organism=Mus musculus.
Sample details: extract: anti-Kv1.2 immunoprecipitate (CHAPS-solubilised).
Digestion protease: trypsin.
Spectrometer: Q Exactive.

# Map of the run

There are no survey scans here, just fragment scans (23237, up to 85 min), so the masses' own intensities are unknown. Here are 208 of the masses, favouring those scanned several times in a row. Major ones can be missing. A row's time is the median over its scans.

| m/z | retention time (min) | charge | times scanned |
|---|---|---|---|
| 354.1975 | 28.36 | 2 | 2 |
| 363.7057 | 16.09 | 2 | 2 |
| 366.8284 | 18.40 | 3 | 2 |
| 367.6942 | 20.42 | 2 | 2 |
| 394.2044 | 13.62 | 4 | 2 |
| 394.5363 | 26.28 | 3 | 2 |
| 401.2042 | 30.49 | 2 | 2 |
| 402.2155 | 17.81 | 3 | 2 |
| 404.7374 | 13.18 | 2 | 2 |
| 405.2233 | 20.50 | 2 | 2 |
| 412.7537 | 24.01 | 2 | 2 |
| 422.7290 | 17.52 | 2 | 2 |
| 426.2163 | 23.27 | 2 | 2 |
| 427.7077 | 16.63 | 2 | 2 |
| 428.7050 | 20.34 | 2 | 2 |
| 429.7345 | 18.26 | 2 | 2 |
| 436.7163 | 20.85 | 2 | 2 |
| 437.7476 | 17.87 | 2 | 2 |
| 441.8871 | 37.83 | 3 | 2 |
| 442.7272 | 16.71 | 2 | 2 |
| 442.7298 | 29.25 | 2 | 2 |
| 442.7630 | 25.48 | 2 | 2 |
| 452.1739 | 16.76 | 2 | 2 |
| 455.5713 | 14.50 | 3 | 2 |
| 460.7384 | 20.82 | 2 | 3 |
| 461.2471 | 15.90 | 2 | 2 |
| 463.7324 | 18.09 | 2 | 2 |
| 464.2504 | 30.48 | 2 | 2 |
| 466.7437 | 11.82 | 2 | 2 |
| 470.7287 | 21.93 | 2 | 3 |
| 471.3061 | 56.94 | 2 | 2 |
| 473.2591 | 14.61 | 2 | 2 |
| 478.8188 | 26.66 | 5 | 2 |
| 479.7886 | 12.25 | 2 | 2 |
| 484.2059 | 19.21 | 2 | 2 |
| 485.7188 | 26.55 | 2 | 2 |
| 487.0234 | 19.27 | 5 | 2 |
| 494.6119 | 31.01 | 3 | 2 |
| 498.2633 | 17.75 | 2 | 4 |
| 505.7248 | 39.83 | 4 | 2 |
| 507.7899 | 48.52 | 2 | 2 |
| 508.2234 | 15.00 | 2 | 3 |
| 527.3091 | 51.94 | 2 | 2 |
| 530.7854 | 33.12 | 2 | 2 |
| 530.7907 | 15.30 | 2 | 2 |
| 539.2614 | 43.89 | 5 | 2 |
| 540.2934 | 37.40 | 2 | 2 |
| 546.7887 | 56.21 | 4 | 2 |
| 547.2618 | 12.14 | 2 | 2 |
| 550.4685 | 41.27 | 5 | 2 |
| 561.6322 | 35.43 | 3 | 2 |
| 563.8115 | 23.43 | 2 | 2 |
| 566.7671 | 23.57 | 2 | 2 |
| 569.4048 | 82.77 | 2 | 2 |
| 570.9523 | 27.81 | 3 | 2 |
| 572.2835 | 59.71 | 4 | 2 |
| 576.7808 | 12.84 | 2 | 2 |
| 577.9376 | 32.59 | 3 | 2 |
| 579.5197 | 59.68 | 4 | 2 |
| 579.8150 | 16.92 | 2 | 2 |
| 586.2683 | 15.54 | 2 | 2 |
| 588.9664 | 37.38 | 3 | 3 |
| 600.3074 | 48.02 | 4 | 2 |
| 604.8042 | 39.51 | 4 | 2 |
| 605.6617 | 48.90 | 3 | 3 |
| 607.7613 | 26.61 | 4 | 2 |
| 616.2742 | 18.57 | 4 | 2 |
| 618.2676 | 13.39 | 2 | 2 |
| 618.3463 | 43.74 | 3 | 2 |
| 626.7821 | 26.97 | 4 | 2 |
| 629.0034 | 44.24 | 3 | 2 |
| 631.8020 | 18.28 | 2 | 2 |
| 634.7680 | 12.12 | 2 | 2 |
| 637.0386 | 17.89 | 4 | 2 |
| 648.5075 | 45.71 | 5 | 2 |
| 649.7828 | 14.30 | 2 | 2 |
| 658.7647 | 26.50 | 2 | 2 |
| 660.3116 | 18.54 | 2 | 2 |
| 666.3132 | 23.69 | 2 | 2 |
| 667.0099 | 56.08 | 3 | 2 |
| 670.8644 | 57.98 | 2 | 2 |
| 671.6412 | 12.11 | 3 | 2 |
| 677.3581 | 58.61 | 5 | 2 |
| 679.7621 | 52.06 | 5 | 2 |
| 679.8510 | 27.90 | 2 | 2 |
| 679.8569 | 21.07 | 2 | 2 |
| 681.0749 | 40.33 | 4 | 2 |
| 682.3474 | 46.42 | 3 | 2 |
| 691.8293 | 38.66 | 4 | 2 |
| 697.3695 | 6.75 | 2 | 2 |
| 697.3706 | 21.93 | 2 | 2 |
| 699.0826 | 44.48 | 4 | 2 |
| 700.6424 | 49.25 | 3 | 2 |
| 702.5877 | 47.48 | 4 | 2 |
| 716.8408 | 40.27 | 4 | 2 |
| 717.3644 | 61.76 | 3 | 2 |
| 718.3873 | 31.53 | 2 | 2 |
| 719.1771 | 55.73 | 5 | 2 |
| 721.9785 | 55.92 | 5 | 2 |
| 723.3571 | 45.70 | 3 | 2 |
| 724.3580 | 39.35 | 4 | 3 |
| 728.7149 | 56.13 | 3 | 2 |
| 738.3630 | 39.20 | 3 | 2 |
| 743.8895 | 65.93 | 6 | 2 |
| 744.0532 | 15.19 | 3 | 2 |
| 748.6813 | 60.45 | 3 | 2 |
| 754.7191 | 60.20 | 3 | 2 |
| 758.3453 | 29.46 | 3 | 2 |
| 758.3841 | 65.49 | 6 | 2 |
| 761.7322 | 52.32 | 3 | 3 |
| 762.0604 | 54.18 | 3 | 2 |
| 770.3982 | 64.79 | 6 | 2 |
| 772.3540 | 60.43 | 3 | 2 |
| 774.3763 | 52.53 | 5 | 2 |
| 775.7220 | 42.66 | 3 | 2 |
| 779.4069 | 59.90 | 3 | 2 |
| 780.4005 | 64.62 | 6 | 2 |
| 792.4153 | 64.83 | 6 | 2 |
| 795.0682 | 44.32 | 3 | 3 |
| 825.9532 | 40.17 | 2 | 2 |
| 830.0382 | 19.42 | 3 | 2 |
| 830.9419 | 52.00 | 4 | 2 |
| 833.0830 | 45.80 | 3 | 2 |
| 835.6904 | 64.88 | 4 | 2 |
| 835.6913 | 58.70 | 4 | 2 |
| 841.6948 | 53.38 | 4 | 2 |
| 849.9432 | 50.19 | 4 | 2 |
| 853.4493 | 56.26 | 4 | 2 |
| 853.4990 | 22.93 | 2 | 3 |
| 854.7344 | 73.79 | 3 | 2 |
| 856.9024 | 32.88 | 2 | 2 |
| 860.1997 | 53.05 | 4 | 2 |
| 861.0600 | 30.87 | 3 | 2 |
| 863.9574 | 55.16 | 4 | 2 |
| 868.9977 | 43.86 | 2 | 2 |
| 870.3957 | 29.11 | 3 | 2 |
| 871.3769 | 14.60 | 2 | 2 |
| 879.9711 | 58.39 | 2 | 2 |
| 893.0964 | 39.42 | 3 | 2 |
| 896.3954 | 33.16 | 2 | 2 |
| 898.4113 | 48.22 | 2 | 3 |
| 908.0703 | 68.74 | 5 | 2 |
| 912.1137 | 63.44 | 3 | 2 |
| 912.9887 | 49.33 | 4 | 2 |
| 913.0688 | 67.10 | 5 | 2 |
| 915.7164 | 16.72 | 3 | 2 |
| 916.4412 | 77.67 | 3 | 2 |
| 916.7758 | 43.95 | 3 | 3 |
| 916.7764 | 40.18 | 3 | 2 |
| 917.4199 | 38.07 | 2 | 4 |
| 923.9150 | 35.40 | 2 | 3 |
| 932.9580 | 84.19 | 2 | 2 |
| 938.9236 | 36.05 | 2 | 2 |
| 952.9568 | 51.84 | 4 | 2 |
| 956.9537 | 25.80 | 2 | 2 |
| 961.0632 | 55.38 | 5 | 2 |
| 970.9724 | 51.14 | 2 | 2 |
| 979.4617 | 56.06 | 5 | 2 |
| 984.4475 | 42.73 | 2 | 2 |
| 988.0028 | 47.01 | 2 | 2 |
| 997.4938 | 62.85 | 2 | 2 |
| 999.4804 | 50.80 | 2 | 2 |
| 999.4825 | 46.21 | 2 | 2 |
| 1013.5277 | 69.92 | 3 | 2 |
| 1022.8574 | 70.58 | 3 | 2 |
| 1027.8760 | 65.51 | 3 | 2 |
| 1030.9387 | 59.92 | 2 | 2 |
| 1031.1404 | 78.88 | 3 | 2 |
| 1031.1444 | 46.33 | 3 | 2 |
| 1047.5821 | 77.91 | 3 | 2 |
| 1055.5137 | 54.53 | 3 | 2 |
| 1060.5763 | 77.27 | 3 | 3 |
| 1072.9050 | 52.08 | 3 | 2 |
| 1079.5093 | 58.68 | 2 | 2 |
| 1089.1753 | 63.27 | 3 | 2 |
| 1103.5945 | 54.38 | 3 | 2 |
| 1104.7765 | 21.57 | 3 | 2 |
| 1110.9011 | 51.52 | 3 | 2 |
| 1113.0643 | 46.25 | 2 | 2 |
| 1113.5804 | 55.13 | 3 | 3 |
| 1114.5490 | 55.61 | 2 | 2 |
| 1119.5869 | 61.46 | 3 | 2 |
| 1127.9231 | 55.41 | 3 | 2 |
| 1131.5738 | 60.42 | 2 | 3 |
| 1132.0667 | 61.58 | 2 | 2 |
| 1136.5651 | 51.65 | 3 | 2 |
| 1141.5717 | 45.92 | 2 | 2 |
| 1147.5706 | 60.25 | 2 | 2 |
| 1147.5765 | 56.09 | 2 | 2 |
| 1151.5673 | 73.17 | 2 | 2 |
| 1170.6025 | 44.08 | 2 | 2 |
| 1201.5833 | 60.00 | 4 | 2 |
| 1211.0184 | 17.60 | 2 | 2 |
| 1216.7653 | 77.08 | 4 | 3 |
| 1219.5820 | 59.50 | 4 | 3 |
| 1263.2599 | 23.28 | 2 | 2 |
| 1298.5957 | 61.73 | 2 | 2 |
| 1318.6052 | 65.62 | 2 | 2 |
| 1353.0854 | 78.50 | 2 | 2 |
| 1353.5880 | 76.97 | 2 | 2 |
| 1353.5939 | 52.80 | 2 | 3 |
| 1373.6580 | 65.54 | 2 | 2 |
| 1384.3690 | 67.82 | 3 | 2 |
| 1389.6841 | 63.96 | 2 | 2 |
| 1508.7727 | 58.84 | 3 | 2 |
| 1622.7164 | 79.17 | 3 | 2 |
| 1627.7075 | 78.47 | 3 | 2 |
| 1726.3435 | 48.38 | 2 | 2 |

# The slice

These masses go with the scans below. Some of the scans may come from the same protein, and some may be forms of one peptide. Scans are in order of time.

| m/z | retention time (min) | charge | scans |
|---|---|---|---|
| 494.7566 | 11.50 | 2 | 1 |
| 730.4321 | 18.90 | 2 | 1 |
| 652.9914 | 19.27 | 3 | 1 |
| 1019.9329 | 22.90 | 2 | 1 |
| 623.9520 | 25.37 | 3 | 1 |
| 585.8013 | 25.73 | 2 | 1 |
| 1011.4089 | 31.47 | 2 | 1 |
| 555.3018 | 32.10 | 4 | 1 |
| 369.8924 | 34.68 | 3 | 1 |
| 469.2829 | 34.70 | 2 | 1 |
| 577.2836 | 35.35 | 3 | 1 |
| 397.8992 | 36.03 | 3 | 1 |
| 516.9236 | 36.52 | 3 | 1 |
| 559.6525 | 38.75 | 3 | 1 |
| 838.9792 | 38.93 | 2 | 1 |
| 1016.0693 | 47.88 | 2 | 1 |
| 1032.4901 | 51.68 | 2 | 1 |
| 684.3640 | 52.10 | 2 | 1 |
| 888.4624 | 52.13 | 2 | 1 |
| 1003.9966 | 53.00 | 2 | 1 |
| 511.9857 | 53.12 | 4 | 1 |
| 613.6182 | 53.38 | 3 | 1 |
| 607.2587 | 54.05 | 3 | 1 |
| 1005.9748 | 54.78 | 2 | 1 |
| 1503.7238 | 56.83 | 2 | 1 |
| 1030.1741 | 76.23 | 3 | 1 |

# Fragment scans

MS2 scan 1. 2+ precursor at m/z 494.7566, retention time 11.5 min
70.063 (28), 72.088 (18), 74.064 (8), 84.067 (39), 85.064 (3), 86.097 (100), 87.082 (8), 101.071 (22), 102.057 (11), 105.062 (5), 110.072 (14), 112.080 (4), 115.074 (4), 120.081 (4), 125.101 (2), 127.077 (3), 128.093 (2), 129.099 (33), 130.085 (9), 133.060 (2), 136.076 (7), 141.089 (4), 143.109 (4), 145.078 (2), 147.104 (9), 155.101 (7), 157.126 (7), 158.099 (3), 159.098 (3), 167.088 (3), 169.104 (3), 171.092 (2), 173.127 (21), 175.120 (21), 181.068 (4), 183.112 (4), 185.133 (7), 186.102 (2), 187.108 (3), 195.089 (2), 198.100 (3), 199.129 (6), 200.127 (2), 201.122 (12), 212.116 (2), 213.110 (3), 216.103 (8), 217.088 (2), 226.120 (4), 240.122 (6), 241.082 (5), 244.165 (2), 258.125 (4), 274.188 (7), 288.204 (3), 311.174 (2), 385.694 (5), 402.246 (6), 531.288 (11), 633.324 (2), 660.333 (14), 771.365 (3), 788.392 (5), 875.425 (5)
Explained peaks: 86.097 imm. L/I, 101.071 imm. Q, 173.127 a2+, 175.120 y1+, 183.112 b2-H2O+, 201.122 b2+, 274.188 y2+, 311.174 b3-H2O+, 385.694 y6-H2O++, 402.246 y3+, 531.288 y4+, 660.333 y5+, 771.365 y6-NH3+, 788.392 y6+, 875.425 y7+
Putative IDs: {"LSQEEQVR": "firm"}

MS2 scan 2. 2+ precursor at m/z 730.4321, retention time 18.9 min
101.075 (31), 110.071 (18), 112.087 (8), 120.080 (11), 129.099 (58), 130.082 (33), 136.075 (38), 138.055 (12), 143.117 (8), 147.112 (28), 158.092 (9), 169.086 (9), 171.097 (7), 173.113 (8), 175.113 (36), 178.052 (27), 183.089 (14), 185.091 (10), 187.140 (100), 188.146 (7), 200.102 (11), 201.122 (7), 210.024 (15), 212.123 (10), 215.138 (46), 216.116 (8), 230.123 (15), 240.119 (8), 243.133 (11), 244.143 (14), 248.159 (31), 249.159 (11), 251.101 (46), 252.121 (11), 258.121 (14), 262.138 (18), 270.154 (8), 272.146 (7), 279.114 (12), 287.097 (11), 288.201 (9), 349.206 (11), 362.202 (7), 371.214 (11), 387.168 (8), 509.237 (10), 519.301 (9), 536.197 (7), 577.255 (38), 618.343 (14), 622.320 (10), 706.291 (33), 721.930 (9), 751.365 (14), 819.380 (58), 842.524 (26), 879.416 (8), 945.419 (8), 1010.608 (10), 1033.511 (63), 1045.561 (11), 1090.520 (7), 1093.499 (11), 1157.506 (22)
Explained peaks: 112.087 imm. R-NH3, 120.080 imm. F, 147.112 y1+, 248.159 y2+, 349.206 y3+, 519.301 b4+, 618.343 y6+, 842.524 b7+, 1010.608 b9+
Putative IDs: {"KFSRPLLPATTTK": "good"}

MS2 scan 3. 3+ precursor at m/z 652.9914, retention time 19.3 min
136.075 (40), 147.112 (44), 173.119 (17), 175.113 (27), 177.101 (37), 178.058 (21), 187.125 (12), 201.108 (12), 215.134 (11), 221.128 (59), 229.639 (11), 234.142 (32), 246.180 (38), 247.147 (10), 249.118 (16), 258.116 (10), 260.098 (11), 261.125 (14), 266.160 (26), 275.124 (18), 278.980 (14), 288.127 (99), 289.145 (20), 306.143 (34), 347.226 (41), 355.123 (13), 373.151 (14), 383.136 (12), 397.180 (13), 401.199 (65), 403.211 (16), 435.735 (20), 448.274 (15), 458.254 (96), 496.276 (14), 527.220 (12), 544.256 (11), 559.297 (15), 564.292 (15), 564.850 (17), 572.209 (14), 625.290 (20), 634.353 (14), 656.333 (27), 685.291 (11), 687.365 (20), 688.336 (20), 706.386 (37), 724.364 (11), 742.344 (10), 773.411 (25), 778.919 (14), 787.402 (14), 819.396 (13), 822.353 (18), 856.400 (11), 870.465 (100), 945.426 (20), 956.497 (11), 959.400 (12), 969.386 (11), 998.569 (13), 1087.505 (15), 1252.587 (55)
Explained peaks: none made
Putative IDs: no reliable match

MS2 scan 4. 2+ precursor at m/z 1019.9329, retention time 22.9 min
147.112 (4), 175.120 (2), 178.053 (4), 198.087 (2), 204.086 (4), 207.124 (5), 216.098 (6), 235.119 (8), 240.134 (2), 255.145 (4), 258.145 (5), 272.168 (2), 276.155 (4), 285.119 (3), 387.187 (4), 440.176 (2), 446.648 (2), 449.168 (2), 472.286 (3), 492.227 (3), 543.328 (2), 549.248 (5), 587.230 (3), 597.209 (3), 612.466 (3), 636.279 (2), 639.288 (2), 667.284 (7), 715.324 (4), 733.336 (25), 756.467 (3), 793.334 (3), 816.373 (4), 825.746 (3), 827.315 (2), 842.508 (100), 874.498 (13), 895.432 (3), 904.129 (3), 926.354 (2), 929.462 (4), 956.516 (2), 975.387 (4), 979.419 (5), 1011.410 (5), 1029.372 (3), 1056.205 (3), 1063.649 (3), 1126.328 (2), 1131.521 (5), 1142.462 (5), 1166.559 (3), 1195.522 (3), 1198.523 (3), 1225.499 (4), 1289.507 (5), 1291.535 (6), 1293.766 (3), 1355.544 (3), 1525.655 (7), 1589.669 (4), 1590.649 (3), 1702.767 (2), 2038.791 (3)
Explained peaks: 147.112 y1+, 198.087 b2-H2O+, 216.098 b2+, 258.145 y2-H2O+, 276.155 y2+, 285.119 b3-H2O+, 387.187 y3-H2O+, 492.227 y4+, 549.248 y5+, 587.230 int(PSGSEE), 597.209 int(PHC[Carbamidomethyl]SD), 636.279 y6+, 667.284 b6-NH3+, 715.324 y7-H2O+, 733.336 y7+, 816.373 y8-CH4SO+, 827.315 b7-NH3+, 929.462 y9-CH4SO+, 1011.410 precursor-NH3++, 1029.372 b9-NH3+, 1131.521 y11-CH4SO+, 1142.462 b10-NH3+, 1195.522 y11+, 1289.507 b11-NH3+, 1355.544 y12+, 1525.655 y14-CH4SO+, 1589.669 y14+
Putative IDs: {"QSSFPHC[Carbamidomethyl]SDLM[Oxidation]PSGSEEK": "firm"}

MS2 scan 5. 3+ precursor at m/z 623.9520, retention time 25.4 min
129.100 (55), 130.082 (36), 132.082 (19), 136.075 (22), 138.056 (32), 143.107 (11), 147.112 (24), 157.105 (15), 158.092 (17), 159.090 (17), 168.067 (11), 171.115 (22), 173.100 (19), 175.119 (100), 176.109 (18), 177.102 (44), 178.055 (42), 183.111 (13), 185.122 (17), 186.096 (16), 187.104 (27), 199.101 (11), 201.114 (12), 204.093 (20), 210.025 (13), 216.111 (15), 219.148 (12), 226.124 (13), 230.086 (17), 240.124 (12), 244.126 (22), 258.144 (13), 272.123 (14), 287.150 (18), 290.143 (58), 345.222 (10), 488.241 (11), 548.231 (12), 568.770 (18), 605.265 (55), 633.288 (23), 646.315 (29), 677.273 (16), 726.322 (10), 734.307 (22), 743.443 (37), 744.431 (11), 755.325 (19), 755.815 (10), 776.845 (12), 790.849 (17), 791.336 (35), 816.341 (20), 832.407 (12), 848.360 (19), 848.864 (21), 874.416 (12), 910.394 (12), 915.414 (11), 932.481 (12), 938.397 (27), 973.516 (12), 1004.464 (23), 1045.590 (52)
Explained peaks: 158.092 y1-NH3+, 175.119 y1+, 287.150 b2-NH3+, 290.143 y2+, 548.231 y4+, 568.770 y9++, 605.265 b4+, 633.288 y10++, 677.273 y5+, 726.322 b11++, 734.307 b5+, 790.849 b12++, 791.336 b6+, 816.341 y6-NH3+, 848.360 b13++, 848.864 b13++ isotope, 915.414 y7-NH3+, 938.397 b7+
Putative IDs: {"FRED[Carbamidomethyl]EGFVREEEDR": "speculative", "FRE[Carbamidomethyl]DEGFVREEEDR": "speculative", "[Carbamidomethyl]-FREDEGFVREEEDR": "speculative"}
The site of the modification is ambiguous.

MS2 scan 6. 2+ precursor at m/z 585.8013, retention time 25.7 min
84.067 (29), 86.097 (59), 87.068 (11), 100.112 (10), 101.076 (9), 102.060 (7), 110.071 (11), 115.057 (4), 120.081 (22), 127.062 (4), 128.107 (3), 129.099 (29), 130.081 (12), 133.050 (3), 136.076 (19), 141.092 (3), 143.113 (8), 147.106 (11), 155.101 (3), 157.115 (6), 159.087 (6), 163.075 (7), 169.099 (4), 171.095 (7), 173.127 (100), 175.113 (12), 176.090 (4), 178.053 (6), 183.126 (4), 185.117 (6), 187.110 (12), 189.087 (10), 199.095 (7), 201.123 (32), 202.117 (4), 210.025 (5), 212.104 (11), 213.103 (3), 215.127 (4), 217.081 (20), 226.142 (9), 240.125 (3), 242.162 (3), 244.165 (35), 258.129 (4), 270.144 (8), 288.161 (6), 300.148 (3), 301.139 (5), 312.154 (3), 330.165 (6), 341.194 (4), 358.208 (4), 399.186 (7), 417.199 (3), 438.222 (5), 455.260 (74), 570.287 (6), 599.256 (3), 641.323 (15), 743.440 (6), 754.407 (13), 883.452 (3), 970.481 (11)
Explained peaks: 86.097 imm. L/I, 173.127 a2+, 189.087 int(SE-CO), 201.123 b2+, 212.104 int(PN), 217.081 int(SE), 244.165 y2+, 270.144 b3-H2O+, 312.154 int(LSE-H2O), 330.165 int(LSE), 358.208 y3+, 399.186 b4-H2O+, 417.199 b4+, 455.260 y4+, 570.287 y5+, 641.323 y6+, 754.407 y7+, 883.452 y8+, 970.481 y9+
Putative IDs: {"SLSELADPNPK": "firm"}

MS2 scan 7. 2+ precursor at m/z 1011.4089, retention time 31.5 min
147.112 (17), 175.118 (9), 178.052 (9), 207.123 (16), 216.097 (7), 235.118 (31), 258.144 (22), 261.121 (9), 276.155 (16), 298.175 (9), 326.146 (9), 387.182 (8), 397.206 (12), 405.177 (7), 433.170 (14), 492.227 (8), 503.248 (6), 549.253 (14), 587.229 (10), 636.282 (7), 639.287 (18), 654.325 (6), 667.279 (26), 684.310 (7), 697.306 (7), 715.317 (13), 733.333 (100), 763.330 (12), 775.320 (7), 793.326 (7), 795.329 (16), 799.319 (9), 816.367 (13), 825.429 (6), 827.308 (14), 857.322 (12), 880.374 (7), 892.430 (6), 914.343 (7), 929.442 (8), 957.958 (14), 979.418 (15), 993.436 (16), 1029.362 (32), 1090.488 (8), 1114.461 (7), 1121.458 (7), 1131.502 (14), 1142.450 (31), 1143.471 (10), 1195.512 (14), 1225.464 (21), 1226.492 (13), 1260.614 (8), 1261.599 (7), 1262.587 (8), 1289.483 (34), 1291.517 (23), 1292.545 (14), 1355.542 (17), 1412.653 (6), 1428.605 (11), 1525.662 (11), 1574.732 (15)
Relative to scan 4, the neutral mass is about 17.05 Da lighter. Recurring here: scan 4's y1+, y2+, y4+, y5+, y6+, y7+, y11+ and y12+.
Explained peaks: 147.112 y1+, 207.123 int(PH-CO), 235.118 int(PH), 258.144 y2-H2O+, 276.155 y2+, 387.182 y3-H2O+, 405.177 a4+, 433.170 b4+, 492.227 y4+, 549.253 y5+, 587.229 int(PSGSEE), 636.282 y6+, 639.287 a6+, 667.279 b6+, 715.317 y7-H2O+, 733.333 y7+, 763.330 y14-CH4SO++, 795.329 y14++, 799.319 a7+, 816.367 y8-CH4SO+, 827.308 b7+, 880.374 y8+, 914.343 b8+, 1029.362 b9+, 1114.461 a10+, 1142.450 b10+, 1195.512 y11+, 1289.483 b11+, 1355.542 y12+, 1428.605 y13-CH4SO+, 1525.662 y14-CH4SO+
Putative IDs: {"[Gln->pyro-Glu]-QSSFPHC[Carbamidomethyl]SDLM[Oxidation]PSGSEEK": "firm"}

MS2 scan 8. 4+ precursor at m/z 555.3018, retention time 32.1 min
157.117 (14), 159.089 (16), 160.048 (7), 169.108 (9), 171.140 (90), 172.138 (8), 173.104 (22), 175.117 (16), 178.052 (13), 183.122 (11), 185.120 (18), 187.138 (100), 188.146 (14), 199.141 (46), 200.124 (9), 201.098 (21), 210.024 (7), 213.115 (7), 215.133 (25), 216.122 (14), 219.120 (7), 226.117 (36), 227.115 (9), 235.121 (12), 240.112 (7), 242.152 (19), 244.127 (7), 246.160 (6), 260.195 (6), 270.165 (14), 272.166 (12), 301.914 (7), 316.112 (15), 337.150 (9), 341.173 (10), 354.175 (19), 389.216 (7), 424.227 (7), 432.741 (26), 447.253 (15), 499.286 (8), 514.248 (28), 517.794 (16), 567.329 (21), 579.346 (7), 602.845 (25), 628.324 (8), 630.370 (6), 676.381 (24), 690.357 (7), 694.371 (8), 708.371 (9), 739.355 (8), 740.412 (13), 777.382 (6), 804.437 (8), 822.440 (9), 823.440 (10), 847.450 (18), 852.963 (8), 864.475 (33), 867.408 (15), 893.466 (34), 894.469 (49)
Explained peaks: 175.117 y1+, 199.141 b2+, 272.166 y2+, 316.112 int(AED), 354.175 int(PQQ), 389.216 int(FAVA), 424.227 y7-NH3++, 432.741 y7++, 514.248 b5+, 517.794 y9++, 567.329 y10++, 602.845 y11++, 630.370 y5+, 676.381 y12++, 739.355 b7+, 740.412 y13++, 804.437 y14++, 847.450 y7-NH3+, 852.963 y15++, 864.475 y7+, 867.408 b8+
Putative IDs: {"VVAEDPQQFAVAVPHTTRPR": "firm"}

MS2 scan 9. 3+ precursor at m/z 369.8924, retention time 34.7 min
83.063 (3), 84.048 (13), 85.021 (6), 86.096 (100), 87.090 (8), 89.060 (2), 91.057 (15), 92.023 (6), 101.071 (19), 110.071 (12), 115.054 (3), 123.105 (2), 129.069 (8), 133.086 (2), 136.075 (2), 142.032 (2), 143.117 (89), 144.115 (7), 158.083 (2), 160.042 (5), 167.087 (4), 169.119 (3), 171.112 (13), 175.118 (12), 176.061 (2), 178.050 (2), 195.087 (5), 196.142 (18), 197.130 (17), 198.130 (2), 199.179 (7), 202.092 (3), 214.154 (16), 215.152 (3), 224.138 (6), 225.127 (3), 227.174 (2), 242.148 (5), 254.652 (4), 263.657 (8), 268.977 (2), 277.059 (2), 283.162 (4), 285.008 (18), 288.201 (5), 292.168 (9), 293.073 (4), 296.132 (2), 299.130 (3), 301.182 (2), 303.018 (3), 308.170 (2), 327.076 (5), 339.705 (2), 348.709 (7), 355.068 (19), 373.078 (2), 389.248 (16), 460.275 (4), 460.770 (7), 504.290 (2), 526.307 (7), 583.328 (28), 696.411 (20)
Explained peaks: 86.096 imm. L/I, 101.071 imm. Q, 110.071 imm. H, 143.117 a2+, 171.112 b2+, 175.118 y1+, 195.087 int(GH), 199.179 int(IL-CO), 214.154 int(LQ-CO), 227.174 int(IL), 242.148 int(LQ), 254.652 y4-H2O++, 263.657 y4++, 283.162 y5-H2O++, 288.201 y2+, 292.168 y5++, 296.132 int(GHT), 308.170 int(LGH), 339.705 y6-H2O++, 348.709 y6++, 389.248 y3+, 460.275 y8-H2O++, 460.770 y8-NH3++, 526.307 y4+, 583.328 y5+, 696.411 y6+
Putative IDs: {"GLQILGHTLR": "firm"}

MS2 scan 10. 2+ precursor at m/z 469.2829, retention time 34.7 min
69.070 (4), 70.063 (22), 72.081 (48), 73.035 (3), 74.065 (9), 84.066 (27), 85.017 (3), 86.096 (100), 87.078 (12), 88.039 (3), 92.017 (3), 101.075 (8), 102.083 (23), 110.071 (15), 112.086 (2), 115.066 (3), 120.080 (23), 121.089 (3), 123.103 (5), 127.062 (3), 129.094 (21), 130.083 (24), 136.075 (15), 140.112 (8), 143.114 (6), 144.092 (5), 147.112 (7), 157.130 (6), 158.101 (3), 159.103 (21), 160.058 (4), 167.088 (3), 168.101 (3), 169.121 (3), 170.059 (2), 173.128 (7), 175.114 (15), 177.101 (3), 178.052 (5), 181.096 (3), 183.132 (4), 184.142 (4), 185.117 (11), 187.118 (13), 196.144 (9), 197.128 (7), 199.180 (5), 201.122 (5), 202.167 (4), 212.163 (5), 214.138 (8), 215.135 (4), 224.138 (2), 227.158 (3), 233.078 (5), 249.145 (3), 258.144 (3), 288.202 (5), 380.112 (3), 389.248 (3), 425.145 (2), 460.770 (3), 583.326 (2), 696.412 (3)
Explained peaks: 86.096 imm. L/I, 110.071 imm. H, 112.086 imm. R-NH3, 224.138 b2-H2O+, 288.202 y2+, 389.248 y3+, 460.770 precursor-NH3++, 583.326 y5+, 696.412 y6+
Putative IDs: {"QILGHTLR": "speculative"}

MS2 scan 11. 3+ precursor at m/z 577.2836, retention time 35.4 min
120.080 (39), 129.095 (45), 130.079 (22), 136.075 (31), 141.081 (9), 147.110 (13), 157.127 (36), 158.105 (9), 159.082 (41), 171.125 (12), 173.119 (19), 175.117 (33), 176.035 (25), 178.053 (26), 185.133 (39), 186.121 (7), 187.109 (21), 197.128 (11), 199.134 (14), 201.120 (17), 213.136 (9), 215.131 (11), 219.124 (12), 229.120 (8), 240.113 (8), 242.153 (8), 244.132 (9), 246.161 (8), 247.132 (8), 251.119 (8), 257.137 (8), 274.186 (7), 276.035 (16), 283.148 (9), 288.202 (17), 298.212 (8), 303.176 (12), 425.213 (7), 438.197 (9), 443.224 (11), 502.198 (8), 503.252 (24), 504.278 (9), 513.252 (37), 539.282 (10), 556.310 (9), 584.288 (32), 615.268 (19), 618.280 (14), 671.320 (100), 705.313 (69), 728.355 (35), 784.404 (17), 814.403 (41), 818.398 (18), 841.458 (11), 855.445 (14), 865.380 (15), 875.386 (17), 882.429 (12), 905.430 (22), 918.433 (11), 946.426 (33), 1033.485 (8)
Explained peaks: 175.117 y1+, 438.197 b7++, 513.252 y5+, 584.288 y6+, 615.268 b5+, 671.320 y7+, 728.355 b6+, 784.404 y8+, 855.445 y9+, 875.386 b7+, 882.429 b8-CH4SO+, 918.433 a8+, 946.426 b8+
Putative IDs: {"DDRDLIM[Oxidation]ALSAGGHSR": "firm"}

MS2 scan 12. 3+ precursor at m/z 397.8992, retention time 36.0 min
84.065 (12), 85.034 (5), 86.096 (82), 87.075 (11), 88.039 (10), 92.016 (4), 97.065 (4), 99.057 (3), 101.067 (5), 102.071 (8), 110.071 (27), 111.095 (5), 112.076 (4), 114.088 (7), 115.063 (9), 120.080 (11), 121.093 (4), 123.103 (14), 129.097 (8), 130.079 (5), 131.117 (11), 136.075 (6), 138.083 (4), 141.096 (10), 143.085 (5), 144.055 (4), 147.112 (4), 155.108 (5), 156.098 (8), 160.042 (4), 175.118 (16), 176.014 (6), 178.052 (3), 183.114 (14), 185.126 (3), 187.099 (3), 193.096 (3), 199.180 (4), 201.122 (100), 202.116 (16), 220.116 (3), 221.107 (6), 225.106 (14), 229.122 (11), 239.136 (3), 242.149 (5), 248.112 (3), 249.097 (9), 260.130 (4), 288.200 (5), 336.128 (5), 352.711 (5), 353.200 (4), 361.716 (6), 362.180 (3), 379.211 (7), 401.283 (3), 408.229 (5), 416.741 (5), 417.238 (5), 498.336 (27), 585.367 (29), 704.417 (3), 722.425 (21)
Explained peaks: 86.096 imm. L/I, 88.039 a1+, 110.071 imm. H, 175.118 y1+, 201.122 a2+, 242.149 int(LQ), 288.200 y2+, 352.711 y6-H2O++, 353.200 y6-NH3++, 361.716 y6++, 401.283 y3+, 416.741 y7-H2O++, 498.336 y4+, 585.367 y5+, 704.417 y6-H2O+, 722.425 y6+
Putative IDs: {"DLLQHSPLLR": "firm"}

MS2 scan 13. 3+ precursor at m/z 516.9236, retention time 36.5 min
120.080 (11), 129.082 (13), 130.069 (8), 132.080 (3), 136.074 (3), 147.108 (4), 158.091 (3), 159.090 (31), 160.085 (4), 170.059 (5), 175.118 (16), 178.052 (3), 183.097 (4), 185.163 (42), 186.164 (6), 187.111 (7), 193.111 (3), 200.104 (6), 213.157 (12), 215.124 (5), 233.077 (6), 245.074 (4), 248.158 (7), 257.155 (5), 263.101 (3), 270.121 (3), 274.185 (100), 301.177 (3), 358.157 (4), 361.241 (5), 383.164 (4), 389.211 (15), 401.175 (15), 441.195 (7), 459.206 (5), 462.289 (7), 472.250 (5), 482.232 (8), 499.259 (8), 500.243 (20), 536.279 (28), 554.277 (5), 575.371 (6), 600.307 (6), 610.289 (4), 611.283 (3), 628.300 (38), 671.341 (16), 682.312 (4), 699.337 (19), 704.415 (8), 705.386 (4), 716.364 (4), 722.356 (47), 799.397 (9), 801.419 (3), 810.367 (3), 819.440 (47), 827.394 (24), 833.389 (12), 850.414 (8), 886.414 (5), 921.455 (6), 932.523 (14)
Explained peaks: 158.091 y1-NH3+, 175.118 y1+, 193.111 b3++, 482.232 b4-NH3+, 499.259 b4+, 600.307 a5+, 610.289 b5-H2O+, 628.300 b5+, 671.341 a6+, 682.312 b6-NH3+, 699.337 b6+
Putative IDs: {"ERVNEAREELM[Oxidation]R as its M+1 isotope": "tentative"}

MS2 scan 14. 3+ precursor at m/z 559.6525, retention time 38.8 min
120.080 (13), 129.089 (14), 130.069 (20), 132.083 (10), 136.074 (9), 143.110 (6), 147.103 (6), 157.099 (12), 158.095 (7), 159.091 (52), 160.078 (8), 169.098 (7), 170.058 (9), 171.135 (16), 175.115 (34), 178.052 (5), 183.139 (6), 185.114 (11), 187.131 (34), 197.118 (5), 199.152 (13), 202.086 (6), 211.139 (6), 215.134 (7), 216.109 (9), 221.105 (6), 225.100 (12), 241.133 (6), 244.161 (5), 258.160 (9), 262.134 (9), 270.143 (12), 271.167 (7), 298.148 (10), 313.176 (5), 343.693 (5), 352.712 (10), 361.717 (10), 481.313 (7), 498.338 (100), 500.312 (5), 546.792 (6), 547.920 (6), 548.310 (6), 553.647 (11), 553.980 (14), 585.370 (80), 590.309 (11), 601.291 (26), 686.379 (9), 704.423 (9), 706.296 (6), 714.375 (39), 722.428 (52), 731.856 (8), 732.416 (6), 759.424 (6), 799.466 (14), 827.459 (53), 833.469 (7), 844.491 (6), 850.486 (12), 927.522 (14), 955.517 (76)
Relative to scan 12, this peptide measures about 485.26 Da heavier. Shared peaks include that scan's y4+, y5+, y6+ and y6++.
Explained peaks: 352.712 y6-H2O++, 361.717 y6++, 481.313 y4-NH3+, 498.338 y4+, 546.792 b9++, 553.647 precursor-H2O+++, 553.980 precursor-NH3+++, 585.370 y5+, 590.309 b10++, 601.291 b5+, 686.379 a6+, 704.423 y6-H2O+, 714.375 b6+, 722.428 y6+, 799.466 a7+, 827.459 b7+, 850.486 y7+, 927.522 a8+, 955.517 b8+
Putative IDs: {"TLDRDLLQHSPLLR": "good"}

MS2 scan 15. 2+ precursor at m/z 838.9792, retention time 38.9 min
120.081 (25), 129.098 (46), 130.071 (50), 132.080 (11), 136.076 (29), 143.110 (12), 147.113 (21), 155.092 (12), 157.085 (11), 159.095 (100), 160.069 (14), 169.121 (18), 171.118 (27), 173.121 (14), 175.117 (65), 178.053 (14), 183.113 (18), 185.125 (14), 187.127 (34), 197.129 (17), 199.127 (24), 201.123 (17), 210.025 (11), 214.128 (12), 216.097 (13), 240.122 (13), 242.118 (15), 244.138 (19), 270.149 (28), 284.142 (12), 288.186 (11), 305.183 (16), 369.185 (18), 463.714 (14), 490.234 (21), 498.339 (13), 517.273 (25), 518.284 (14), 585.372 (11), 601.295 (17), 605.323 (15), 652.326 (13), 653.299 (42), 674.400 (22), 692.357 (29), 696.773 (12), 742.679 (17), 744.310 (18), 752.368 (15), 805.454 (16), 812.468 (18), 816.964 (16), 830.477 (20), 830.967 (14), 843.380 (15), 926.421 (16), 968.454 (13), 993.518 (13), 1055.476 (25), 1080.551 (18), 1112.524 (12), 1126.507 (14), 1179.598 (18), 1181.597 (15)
The same neutral mass as scan 14, at another charge and at about the same time. Shared peaks include scan 14's b5+, y4+ and y5+.
Explained peaks: 175.117 y1+, 197.129 b2-H2O+, 498.339 y4+, 585.372 y5+, 601.295 b5+, 674.400 y11++, 830.477 precursor-NH3++, 1179.598 b10+
Putative IDs: {"TLDRDLLQHSPLLR": "good"}

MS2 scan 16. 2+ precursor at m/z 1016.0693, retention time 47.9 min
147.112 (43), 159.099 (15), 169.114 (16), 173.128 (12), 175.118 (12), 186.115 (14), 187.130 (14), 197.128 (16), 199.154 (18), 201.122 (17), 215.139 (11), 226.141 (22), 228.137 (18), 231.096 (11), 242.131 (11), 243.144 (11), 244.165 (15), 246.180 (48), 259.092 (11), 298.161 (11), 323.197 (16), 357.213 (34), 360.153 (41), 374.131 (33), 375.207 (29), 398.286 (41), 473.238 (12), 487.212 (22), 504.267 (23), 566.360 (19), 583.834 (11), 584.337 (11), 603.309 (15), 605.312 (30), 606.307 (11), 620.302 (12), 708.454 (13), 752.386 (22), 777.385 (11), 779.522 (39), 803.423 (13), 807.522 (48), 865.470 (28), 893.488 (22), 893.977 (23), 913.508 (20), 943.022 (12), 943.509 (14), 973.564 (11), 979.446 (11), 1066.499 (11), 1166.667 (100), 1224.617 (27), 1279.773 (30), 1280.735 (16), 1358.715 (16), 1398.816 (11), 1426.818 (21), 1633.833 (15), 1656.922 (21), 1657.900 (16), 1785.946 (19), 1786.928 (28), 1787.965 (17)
Explained peaks: 147.112 y1+, 197.128 int(PV), 231.096 int(TE), 246.180 y2+, 259.092 int(EE), 357.213 y3-H2O+, 360.153 int(PFD), 398.286 b3+, 473.238 int(PFDI), 504.267 y4+, 583.834 b10++, 584.337 b10++ isotope, 605.312 y5+, 708.454 b6+, 752.386 y6+, 779.522 a7+, 807.522 b7+, 865.470 y7+, 893.488 b15++, 943.022 b16++, 1166.667 b10+, 1224.617 y10+, 1279.773 b11+, 1426.818 b12+, 1633.833 y14+, 1656.922 b14+, 1785.946 b15+
Putative IDs: {"LKRPVNVPFDIFTEEVK": "firm"}

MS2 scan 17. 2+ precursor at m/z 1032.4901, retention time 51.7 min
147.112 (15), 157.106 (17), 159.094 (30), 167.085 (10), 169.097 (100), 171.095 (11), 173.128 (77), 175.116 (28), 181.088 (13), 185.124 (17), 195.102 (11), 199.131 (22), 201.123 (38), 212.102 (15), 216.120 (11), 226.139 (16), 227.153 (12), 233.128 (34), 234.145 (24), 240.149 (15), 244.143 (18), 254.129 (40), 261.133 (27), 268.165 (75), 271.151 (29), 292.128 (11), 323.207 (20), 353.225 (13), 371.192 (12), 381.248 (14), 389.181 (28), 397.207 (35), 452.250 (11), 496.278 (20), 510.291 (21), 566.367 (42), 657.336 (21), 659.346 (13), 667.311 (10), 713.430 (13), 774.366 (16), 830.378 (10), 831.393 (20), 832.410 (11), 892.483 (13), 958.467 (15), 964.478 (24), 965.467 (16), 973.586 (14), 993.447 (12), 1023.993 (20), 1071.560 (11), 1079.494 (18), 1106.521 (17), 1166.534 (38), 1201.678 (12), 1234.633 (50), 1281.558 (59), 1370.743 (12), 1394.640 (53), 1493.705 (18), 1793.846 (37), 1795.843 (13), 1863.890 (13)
Explained peaks: 175.116 y1+, 254.129 b2-NH3+, 271.151 b2+, 667.311 y6+, 774.366 b6+, 830.378 y7+, 958.467 b8+, 993.447 y8+, 1023.993 precursor-NH3++, 1071.560 b9+, 1106.521 y9+, 1234.633 b10+, 1793.846 y15+
Putative IDs: {"NRPSFD[Carbamidomethyl]AILYYYQSGGR": "speculative"}

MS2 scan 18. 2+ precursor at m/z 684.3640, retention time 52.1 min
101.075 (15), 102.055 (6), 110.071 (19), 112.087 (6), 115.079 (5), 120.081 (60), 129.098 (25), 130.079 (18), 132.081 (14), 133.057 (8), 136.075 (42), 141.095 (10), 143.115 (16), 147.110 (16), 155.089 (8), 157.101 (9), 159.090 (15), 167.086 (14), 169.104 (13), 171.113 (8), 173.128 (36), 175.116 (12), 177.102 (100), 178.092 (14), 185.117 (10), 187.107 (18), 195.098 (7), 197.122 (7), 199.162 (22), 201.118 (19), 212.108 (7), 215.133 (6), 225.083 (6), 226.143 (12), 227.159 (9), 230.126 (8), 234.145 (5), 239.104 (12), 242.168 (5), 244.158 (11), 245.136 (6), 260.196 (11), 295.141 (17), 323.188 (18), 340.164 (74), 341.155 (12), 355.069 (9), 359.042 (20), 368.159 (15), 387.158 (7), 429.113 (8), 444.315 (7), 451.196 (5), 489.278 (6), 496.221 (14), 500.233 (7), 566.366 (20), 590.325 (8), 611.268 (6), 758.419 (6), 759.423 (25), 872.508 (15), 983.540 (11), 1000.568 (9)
Explained peaks: 102.055 imm. E, 120.081 imm. F, 136.075 imm. Y, 147.110 y1+, 171.113 int(LG), 177.102 a1+, 260.196 y2+, 340.164 a2+, 368.159 b2+, 444.315 y4+, 496.221 b3+, 759.423 y7+, 872.508 y8+, 983.540 y9-NH3+, 1000.568 y9+
Putative IDs: {"[Carbamidomethyl]-FYQLGEEALLK": "fair"}

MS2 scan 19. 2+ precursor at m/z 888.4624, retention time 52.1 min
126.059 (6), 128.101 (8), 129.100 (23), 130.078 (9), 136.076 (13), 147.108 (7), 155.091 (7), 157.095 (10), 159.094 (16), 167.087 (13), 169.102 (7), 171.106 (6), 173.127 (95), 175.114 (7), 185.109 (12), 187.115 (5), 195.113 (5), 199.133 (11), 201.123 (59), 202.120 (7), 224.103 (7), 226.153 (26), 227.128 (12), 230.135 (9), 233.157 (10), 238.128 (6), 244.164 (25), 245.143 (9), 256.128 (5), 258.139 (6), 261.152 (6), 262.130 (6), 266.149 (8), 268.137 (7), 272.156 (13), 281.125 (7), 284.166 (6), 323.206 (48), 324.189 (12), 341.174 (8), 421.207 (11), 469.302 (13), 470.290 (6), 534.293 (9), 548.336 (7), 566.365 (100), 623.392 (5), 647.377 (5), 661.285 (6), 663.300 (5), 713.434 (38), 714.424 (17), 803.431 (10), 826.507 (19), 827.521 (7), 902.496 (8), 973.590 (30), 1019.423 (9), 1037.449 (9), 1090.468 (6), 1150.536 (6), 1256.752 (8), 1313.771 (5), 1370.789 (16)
Explained peaks: 244.164 y2+, 323.206 int(PPK), 566.365 y5+, 713.434 y6+, 826.507 y7+, 973.590 y8+, 1256.752 y11+, 1313.771 y12+, 1370.789 y13+
Putative IDs: {"EFEGGPSVFLFPPKPK": "firm"}

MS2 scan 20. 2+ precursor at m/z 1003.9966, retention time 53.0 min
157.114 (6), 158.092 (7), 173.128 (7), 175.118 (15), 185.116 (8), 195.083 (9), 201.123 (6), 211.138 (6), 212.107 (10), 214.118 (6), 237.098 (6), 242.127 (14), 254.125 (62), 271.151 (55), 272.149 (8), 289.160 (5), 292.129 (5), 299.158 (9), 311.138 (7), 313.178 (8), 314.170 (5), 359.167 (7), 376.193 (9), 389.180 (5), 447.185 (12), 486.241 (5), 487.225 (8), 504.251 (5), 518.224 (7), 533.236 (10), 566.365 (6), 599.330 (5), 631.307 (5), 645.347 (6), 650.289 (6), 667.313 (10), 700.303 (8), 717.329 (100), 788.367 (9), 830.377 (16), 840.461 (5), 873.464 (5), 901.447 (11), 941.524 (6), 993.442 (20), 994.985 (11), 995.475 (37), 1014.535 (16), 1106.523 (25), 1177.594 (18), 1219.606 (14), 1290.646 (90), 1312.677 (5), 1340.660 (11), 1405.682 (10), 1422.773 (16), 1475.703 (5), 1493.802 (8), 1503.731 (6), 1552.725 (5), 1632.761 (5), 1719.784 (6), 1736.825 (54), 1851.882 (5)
Explained peaks: 158.092 y1-NH3+, 175.118 y1+, 254.125 b2-NH3+, 271.151 b2+, 289.160 y3+, 292.129 int(YQ), 359.167 y4-NH3+, 376.193 y4+, 447.185 int(PSFD), 486.241 y5-H2O+, 487.225 y5-NH3+, 504.251 y5+, 518.224 int(PSFDA), 631.307 int(PSFDAI), 650.289 y6-NH3+, 667.313 y6+, 700.303 b6-NH3+, 717.329 b6+, 788.367 b7+, 830.377 y7+, 901.447 b8+, 993.442 y8+, 994.985 precursor-H2O++, 995.475 precursor-NH3++, 1014.535 b9+, 1106.523 y9+, 1177.594 b10+, 1219.606 y10+, 1290.646 y11+, 1340.660 b11+, 1405.682 y12+, 1503.731 b12+, 1719.784 y15-NH3+, 1736.825 y15+
Putative IDs: {"NRPSFDAILYYYQSGGR": "firm"}

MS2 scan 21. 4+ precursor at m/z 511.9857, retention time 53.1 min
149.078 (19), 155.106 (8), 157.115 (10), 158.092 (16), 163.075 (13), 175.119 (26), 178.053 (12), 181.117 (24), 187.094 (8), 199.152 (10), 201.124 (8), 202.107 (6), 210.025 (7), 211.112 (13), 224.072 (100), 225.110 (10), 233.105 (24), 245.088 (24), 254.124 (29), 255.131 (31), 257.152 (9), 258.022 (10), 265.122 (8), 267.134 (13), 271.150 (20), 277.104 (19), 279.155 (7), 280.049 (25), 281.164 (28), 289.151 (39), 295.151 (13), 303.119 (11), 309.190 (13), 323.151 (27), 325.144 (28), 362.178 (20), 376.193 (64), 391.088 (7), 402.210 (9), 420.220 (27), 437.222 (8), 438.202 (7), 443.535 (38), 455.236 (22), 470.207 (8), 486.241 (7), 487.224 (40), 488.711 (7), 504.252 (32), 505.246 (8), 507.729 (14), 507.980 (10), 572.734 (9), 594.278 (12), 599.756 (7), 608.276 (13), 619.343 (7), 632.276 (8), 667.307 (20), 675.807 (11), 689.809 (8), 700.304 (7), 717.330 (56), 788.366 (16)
Explained peaks: none made
Putative IDs: unidentified

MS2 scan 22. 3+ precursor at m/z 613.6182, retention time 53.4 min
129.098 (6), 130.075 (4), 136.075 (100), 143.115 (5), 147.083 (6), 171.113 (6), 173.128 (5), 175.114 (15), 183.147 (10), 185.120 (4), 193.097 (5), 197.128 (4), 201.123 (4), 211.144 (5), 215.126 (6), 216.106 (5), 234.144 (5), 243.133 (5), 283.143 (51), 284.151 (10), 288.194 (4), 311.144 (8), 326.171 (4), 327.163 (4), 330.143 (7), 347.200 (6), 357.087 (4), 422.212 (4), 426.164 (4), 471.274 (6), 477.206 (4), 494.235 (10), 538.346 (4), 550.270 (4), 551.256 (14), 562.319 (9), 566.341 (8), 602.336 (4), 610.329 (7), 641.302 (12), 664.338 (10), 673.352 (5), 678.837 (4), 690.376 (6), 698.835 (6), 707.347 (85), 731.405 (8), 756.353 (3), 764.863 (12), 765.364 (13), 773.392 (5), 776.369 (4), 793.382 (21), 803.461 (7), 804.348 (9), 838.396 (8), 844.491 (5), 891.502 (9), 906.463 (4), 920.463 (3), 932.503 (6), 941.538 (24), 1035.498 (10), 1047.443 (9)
Explained peaks: 136.075 imm. Y, 183.147 int(PL-CO), 211.144 int(PL), 283.143 a2+, 311.144 b2+, 326.171 int(DPL), 330.143 y2-NH3+, 426.164 b3+, 477.206 y3-NH3+, 494.235 y3+, 610.329 int(PLRNE), 641.302 y4+, 698.835 y10-NH3++, 707.347 y10++, 756.353 y11-NH3++, 764.863 y11++, 765.364 y11++ isotope, 773.392 int(PLRNEY), 838.396 y12++, 1035.498 b8+, 1047.443 y7+
Putative IDs: {"YFDPLRNEYFFD[Carbamidomethyl]R": "fair"}

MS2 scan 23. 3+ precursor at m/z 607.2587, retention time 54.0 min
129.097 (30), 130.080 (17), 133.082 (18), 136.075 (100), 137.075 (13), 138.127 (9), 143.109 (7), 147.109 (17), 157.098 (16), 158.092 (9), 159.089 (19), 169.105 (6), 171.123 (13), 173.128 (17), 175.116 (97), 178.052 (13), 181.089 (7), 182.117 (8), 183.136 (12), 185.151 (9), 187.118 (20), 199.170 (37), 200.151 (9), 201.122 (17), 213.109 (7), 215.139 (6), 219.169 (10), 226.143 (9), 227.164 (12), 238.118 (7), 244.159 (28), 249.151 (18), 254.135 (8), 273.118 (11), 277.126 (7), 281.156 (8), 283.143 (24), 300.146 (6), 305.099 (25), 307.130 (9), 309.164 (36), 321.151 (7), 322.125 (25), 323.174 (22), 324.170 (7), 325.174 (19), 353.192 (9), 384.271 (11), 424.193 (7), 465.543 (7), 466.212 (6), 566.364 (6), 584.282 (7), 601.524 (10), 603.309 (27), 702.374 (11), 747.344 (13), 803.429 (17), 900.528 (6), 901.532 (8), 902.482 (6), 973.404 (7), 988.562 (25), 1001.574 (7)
Explained peaks: 136.075 imm. Y, 158.092 y1-NH3+, 175.116 y1+, 273.118 y2-NH3+, 283.143 a2+, 584.282 y4+, 747.344 y5+, 973.404 y7-NH3+
Putative IDs: {"YFDPLRNEYFFDR and a calcium ion in place of two protons (+37.947 Da), position not fixed by the fragments": "tentative"}

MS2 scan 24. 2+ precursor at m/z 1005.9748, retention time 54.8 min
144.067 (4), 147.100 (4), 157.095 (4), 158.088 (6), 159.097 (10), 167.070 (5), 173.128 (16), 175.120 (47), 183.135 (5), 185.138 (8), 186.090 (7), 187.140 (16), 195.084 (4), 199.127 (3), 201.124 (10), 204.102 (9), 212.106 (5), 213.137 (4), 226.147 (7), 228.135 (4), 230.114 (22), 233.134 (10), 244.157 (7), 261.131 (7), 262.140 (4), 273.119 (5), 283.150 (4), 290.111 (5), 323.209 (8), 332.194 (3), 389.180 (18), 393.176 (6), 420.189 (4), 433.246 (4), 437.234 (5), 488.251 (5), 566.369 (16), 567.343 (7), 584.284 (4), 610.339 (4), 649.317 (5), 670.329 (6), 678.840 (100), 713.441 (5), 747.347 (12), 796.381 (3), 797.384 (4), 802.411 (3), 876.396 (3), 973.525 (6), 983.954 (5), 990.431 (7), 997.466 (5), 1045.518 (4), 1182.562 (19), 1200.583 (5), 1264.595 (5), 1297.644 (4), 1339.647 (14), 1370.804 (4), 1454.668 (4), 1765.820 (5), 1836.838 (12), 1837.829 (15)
Explained peaks: 175.120 y1+, 212.106 b2-H2O+, 230.114 b2+, 273.119 y2-NH3+, 393.176 b3+, 420.189 y3-NH3+, 584.284 y4+, 670.329 y10-NH3++, 678.840 y10++, 747.347 y5+, 876.396 y6+, 990.431 y7+, 997.466 precursor-NH3++, 1264.595 b10+, 1339.647 y10-NH3+, 1454.668 y11-NH3+, 1836.838 b14+, 1837.829 b14+ isotope
Putative IDs: {"TQYFDPLRNEYFFDR": "firm"}

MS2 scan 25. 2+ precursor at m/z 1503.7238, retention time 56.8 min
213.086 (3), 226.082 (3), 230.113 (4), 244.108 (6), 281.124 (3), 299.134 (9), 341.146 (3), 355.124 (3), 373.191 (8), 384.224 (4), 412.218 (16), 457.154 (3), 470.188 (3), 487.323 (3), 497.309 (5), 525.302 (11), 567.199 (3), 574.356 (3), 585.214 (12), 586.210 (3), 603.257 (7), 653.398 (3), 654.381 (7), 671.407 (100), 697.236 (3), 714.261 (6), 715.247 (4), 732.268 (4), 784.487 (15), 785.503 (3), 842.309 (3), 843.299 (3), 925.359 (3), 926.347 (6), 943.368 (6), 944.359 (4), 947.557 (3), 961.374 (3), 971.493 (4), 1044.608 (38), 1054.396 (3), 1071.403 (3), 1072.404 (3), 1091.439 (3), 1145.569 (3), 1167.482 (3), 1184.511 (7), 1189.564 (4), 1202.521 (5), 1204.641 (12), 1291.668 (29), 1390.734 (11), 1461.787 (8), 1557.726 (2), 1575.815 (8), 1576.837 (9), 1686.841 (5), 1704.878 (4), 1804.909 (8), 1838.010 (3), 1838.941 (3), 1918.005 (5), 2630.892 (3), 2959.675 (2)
Explained peaks: 213.086 b2-H2O+, 230.113 int(QT), 281.124 int(PSN-H2O), 299.134 int(PSN), 412.218 int(LPSN), 457.154 b4-NH3+, 487.323 y4+, 525.302 int(PSNLL), 574.356 y5+, 585.214 b5-H2O+, 653.398 y6-H2O+, 654.381 y6-NH3+, 671.407 y6+, 714.261 b6-H2O+, 715.247 b6-NH3+, 732.268 b6+, 784.487 y7+, 842.309 b7-H2O+, 843.299 b7-NH3+, 943.368 b8-H2O+, 944.359 b8-NH3+, 947.557 y8+, 961.374 b8+, 1044.608 y9+, 1072.404 b9-NH3+, 1184.511 b10-H2O+, 1202.521 b10+, 1204.641 y10+, 1291.668 y11+, 1390.734 y12+, 1461.787 y13+, 1575.815 y14+, 1686.841 y15-NH3+, 1804.909 y16+, 1918.005 y17+
Putative IDs: {"ETENEEQTQLTQNAVSC[Carbamidomethyl]PYLPSNLLK": "firm"}

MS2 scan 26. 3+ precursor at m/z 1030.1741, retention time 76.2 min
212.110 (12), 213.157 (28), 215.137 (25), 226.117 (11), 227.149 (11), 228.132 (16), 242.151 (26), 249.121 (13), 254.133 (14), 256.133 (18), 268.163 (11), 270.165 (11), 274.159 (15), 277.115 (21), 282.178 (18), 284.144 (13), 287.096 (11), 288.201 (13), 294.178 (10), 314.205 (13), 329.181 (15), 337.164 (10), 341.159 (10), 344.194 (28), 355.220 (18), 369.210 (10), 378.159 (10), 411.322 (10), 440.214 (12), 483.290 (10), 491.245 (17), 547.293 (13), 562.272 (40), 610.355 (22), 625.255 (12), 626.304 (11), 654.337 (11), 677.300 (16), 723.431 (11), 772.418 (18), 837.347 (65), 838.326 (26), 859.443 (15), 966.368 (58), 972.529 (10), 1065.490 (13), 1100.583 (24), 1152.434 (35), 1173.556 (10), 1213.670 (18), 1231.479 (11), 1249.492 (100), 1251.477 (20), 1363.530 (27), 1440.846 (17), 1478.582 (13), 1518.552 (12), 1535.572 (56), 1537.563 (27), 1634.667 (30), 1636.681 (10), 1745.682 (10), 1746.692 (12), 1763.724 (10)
Explained peaks: 215.137 b2+, 228.132 int(QV), 249.121 int(TF), 277.115 int(FE), 282.178 int(PLA), 287.096 int(GDN), 288.201 y2+, 329.181 int(SLQ), 344.194 b3-H2O+, 369.210 int(PLAS), 483.290 int(QLLQ), 491.245 b4+, 562.272 y4+, 625.255 y9++, 677.300 y5+, 772.418 b7+, 837.347 y6+, 859.443 b8+, 966.368 y7+, 972.529 b9+, 1100.583 b10+, 1152.434 y8+, 1213.670 b11+, 1231.479 y9-H2O+, 1249.492 y9+, 1363.530 y10+, 1478.582 y11+, 1518.552 y12-NH3+, 1535.572 y12+, 1634.667 y13+, 1745.682 y14-NH3+, 1746.692 y14-NH3+ isotope
Putative IDs: {"LTFEPLASLQLLQVGDNPWEC[Carbamidomethyl]DC[Carbamidomethyl]NLR": "firm"}

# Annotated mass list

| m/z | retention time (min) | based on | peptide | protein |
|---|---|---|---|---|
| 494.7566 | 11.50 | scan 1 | LSQEEQVR | Psd |
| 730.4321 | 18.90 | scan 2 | KFSRPLLPATTTK | Psd3 |
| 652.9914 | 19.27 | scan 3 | unlabelled | - |
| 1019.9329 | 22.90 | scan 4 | QSSFPHC[Carbamidomethyl]SDLM[Oxidation]PSGSEEK | Kcna4 |
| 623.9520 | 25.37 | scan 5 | FRED[Carbamidomethyl]EGFVREEEDR (only a guess) | Kcna4, if the peptide is right |
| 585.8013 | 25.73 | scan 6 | SLSELADPNPK | Psd |
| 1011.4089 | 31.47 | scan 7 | [Gln->pyro-Glu]-QSSFPHC[Carbamidomethyl]SDLM[Oxidation]PSGSEEK | Kcna4 |
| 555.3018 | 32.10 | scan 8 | VVAEDPQQFAVAVPHTTRPR | Mpp3 |
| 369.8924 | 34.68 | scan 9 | GLQILGHTLR | Kcna4 |
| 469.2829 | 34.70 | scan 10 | QILGHTLR (only a guess) | Kcna4, if the peptide is right |
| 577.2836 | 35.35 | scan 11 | DDRDLIM[Oxidation]ALSAGGHSR | Kcna4 |
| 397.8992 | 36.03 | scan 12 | DLLQHSPLLR | Lrtm2 |
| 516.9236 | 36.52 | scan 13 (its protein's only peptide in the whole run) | ERVNEAREELM[Oxidation]R as its M+1 isotope (uncertain) | Arf1 (or a close relative), if the peptide is right (rests on one peptide) |
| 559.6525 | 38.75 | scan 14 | TLDRDLLQHSPLLR | Lrtm2 |
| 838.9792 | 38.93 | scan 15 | TLDRDLLQHSPLLR | Lrtm2 |
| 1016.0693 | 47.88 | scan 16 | LKRPVNVPFDIFTEEVK | Kcna4 |
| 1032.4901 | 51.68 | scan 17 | NRPSFD[Carbamidomethyl]AILYYYQSGGR (only a guess) | Kcna4 (or a close relative), if the peptide is right |
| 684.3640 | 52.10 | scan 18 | [Carbamidomethyl]-FYQLGEEALLK (uncertain) | Kcna4, if the peptide is right |
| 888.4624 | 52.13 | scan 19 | EFEGGPSVFLFPPKPK | Anti-lox-1 15C4 heavy chain (A0A097PUG1) |
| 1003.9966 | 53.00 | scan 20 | NRPSFDAILYYYQSGGR | Kcna4 (or a close relative) |
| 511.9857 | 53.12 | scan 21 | unlabelled | - |
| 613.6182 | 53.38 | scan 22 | YFDPLRNEYFFD[Carbamidomethyl]R (uncertain) | Kcna4 (or a close relative), if the peptide is right |
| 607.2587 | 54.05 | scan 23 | YFDPLRNEYFFDR and a calcium ion in place of two protons (+37.947 Da), position not fixed by the fragments (only a guess) | Kcna4 (or a close relative), if the peptide is right |
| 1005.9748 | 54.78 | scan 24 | TQYFDPLRNEYFFDR | Kcna4 |
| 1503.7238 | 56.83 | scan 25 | ETENEEQTQLTQNAVSC[Carbamidomethyl]PYLPSNLLK | Kcna4 |
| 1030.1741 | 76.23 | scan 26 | LTFEPLASLQLLQVGDNPWEC[Carbamidomethyl]DC[Carbamidomethyl]NLR | Lrtm2 |

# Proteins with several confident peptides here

- Scans 1 and 6: 2 peptides of PH and SEC7 domain-containing protein 1 (Psd, Q5DTT2). These scans cover residues 720-730 and 898-905 of its 1024 residues.
- Scans 4, 7, 9, 11, 16, 20, 24 and 25: 7 peptides of Potassium voltage-gated channel subfamily A member 4 (Kcna4, Q61423). These scans cover residues 99-116, 210-258, 335-350, 464-473 and 571-596 of its 654 residues. 1 of the peptides could also come from a close relative. Scans 5, 10, 17, 18, 22 and 23 may belong here too.
- Scans 12, 14, 15 and 26: 3 peptides of Leucine-rich repeat and transmembrane domain-containing protein 2 (Lrtm2, Q8BGX3). These scans cover residues 130-143 and 182-207 of its 370 residues.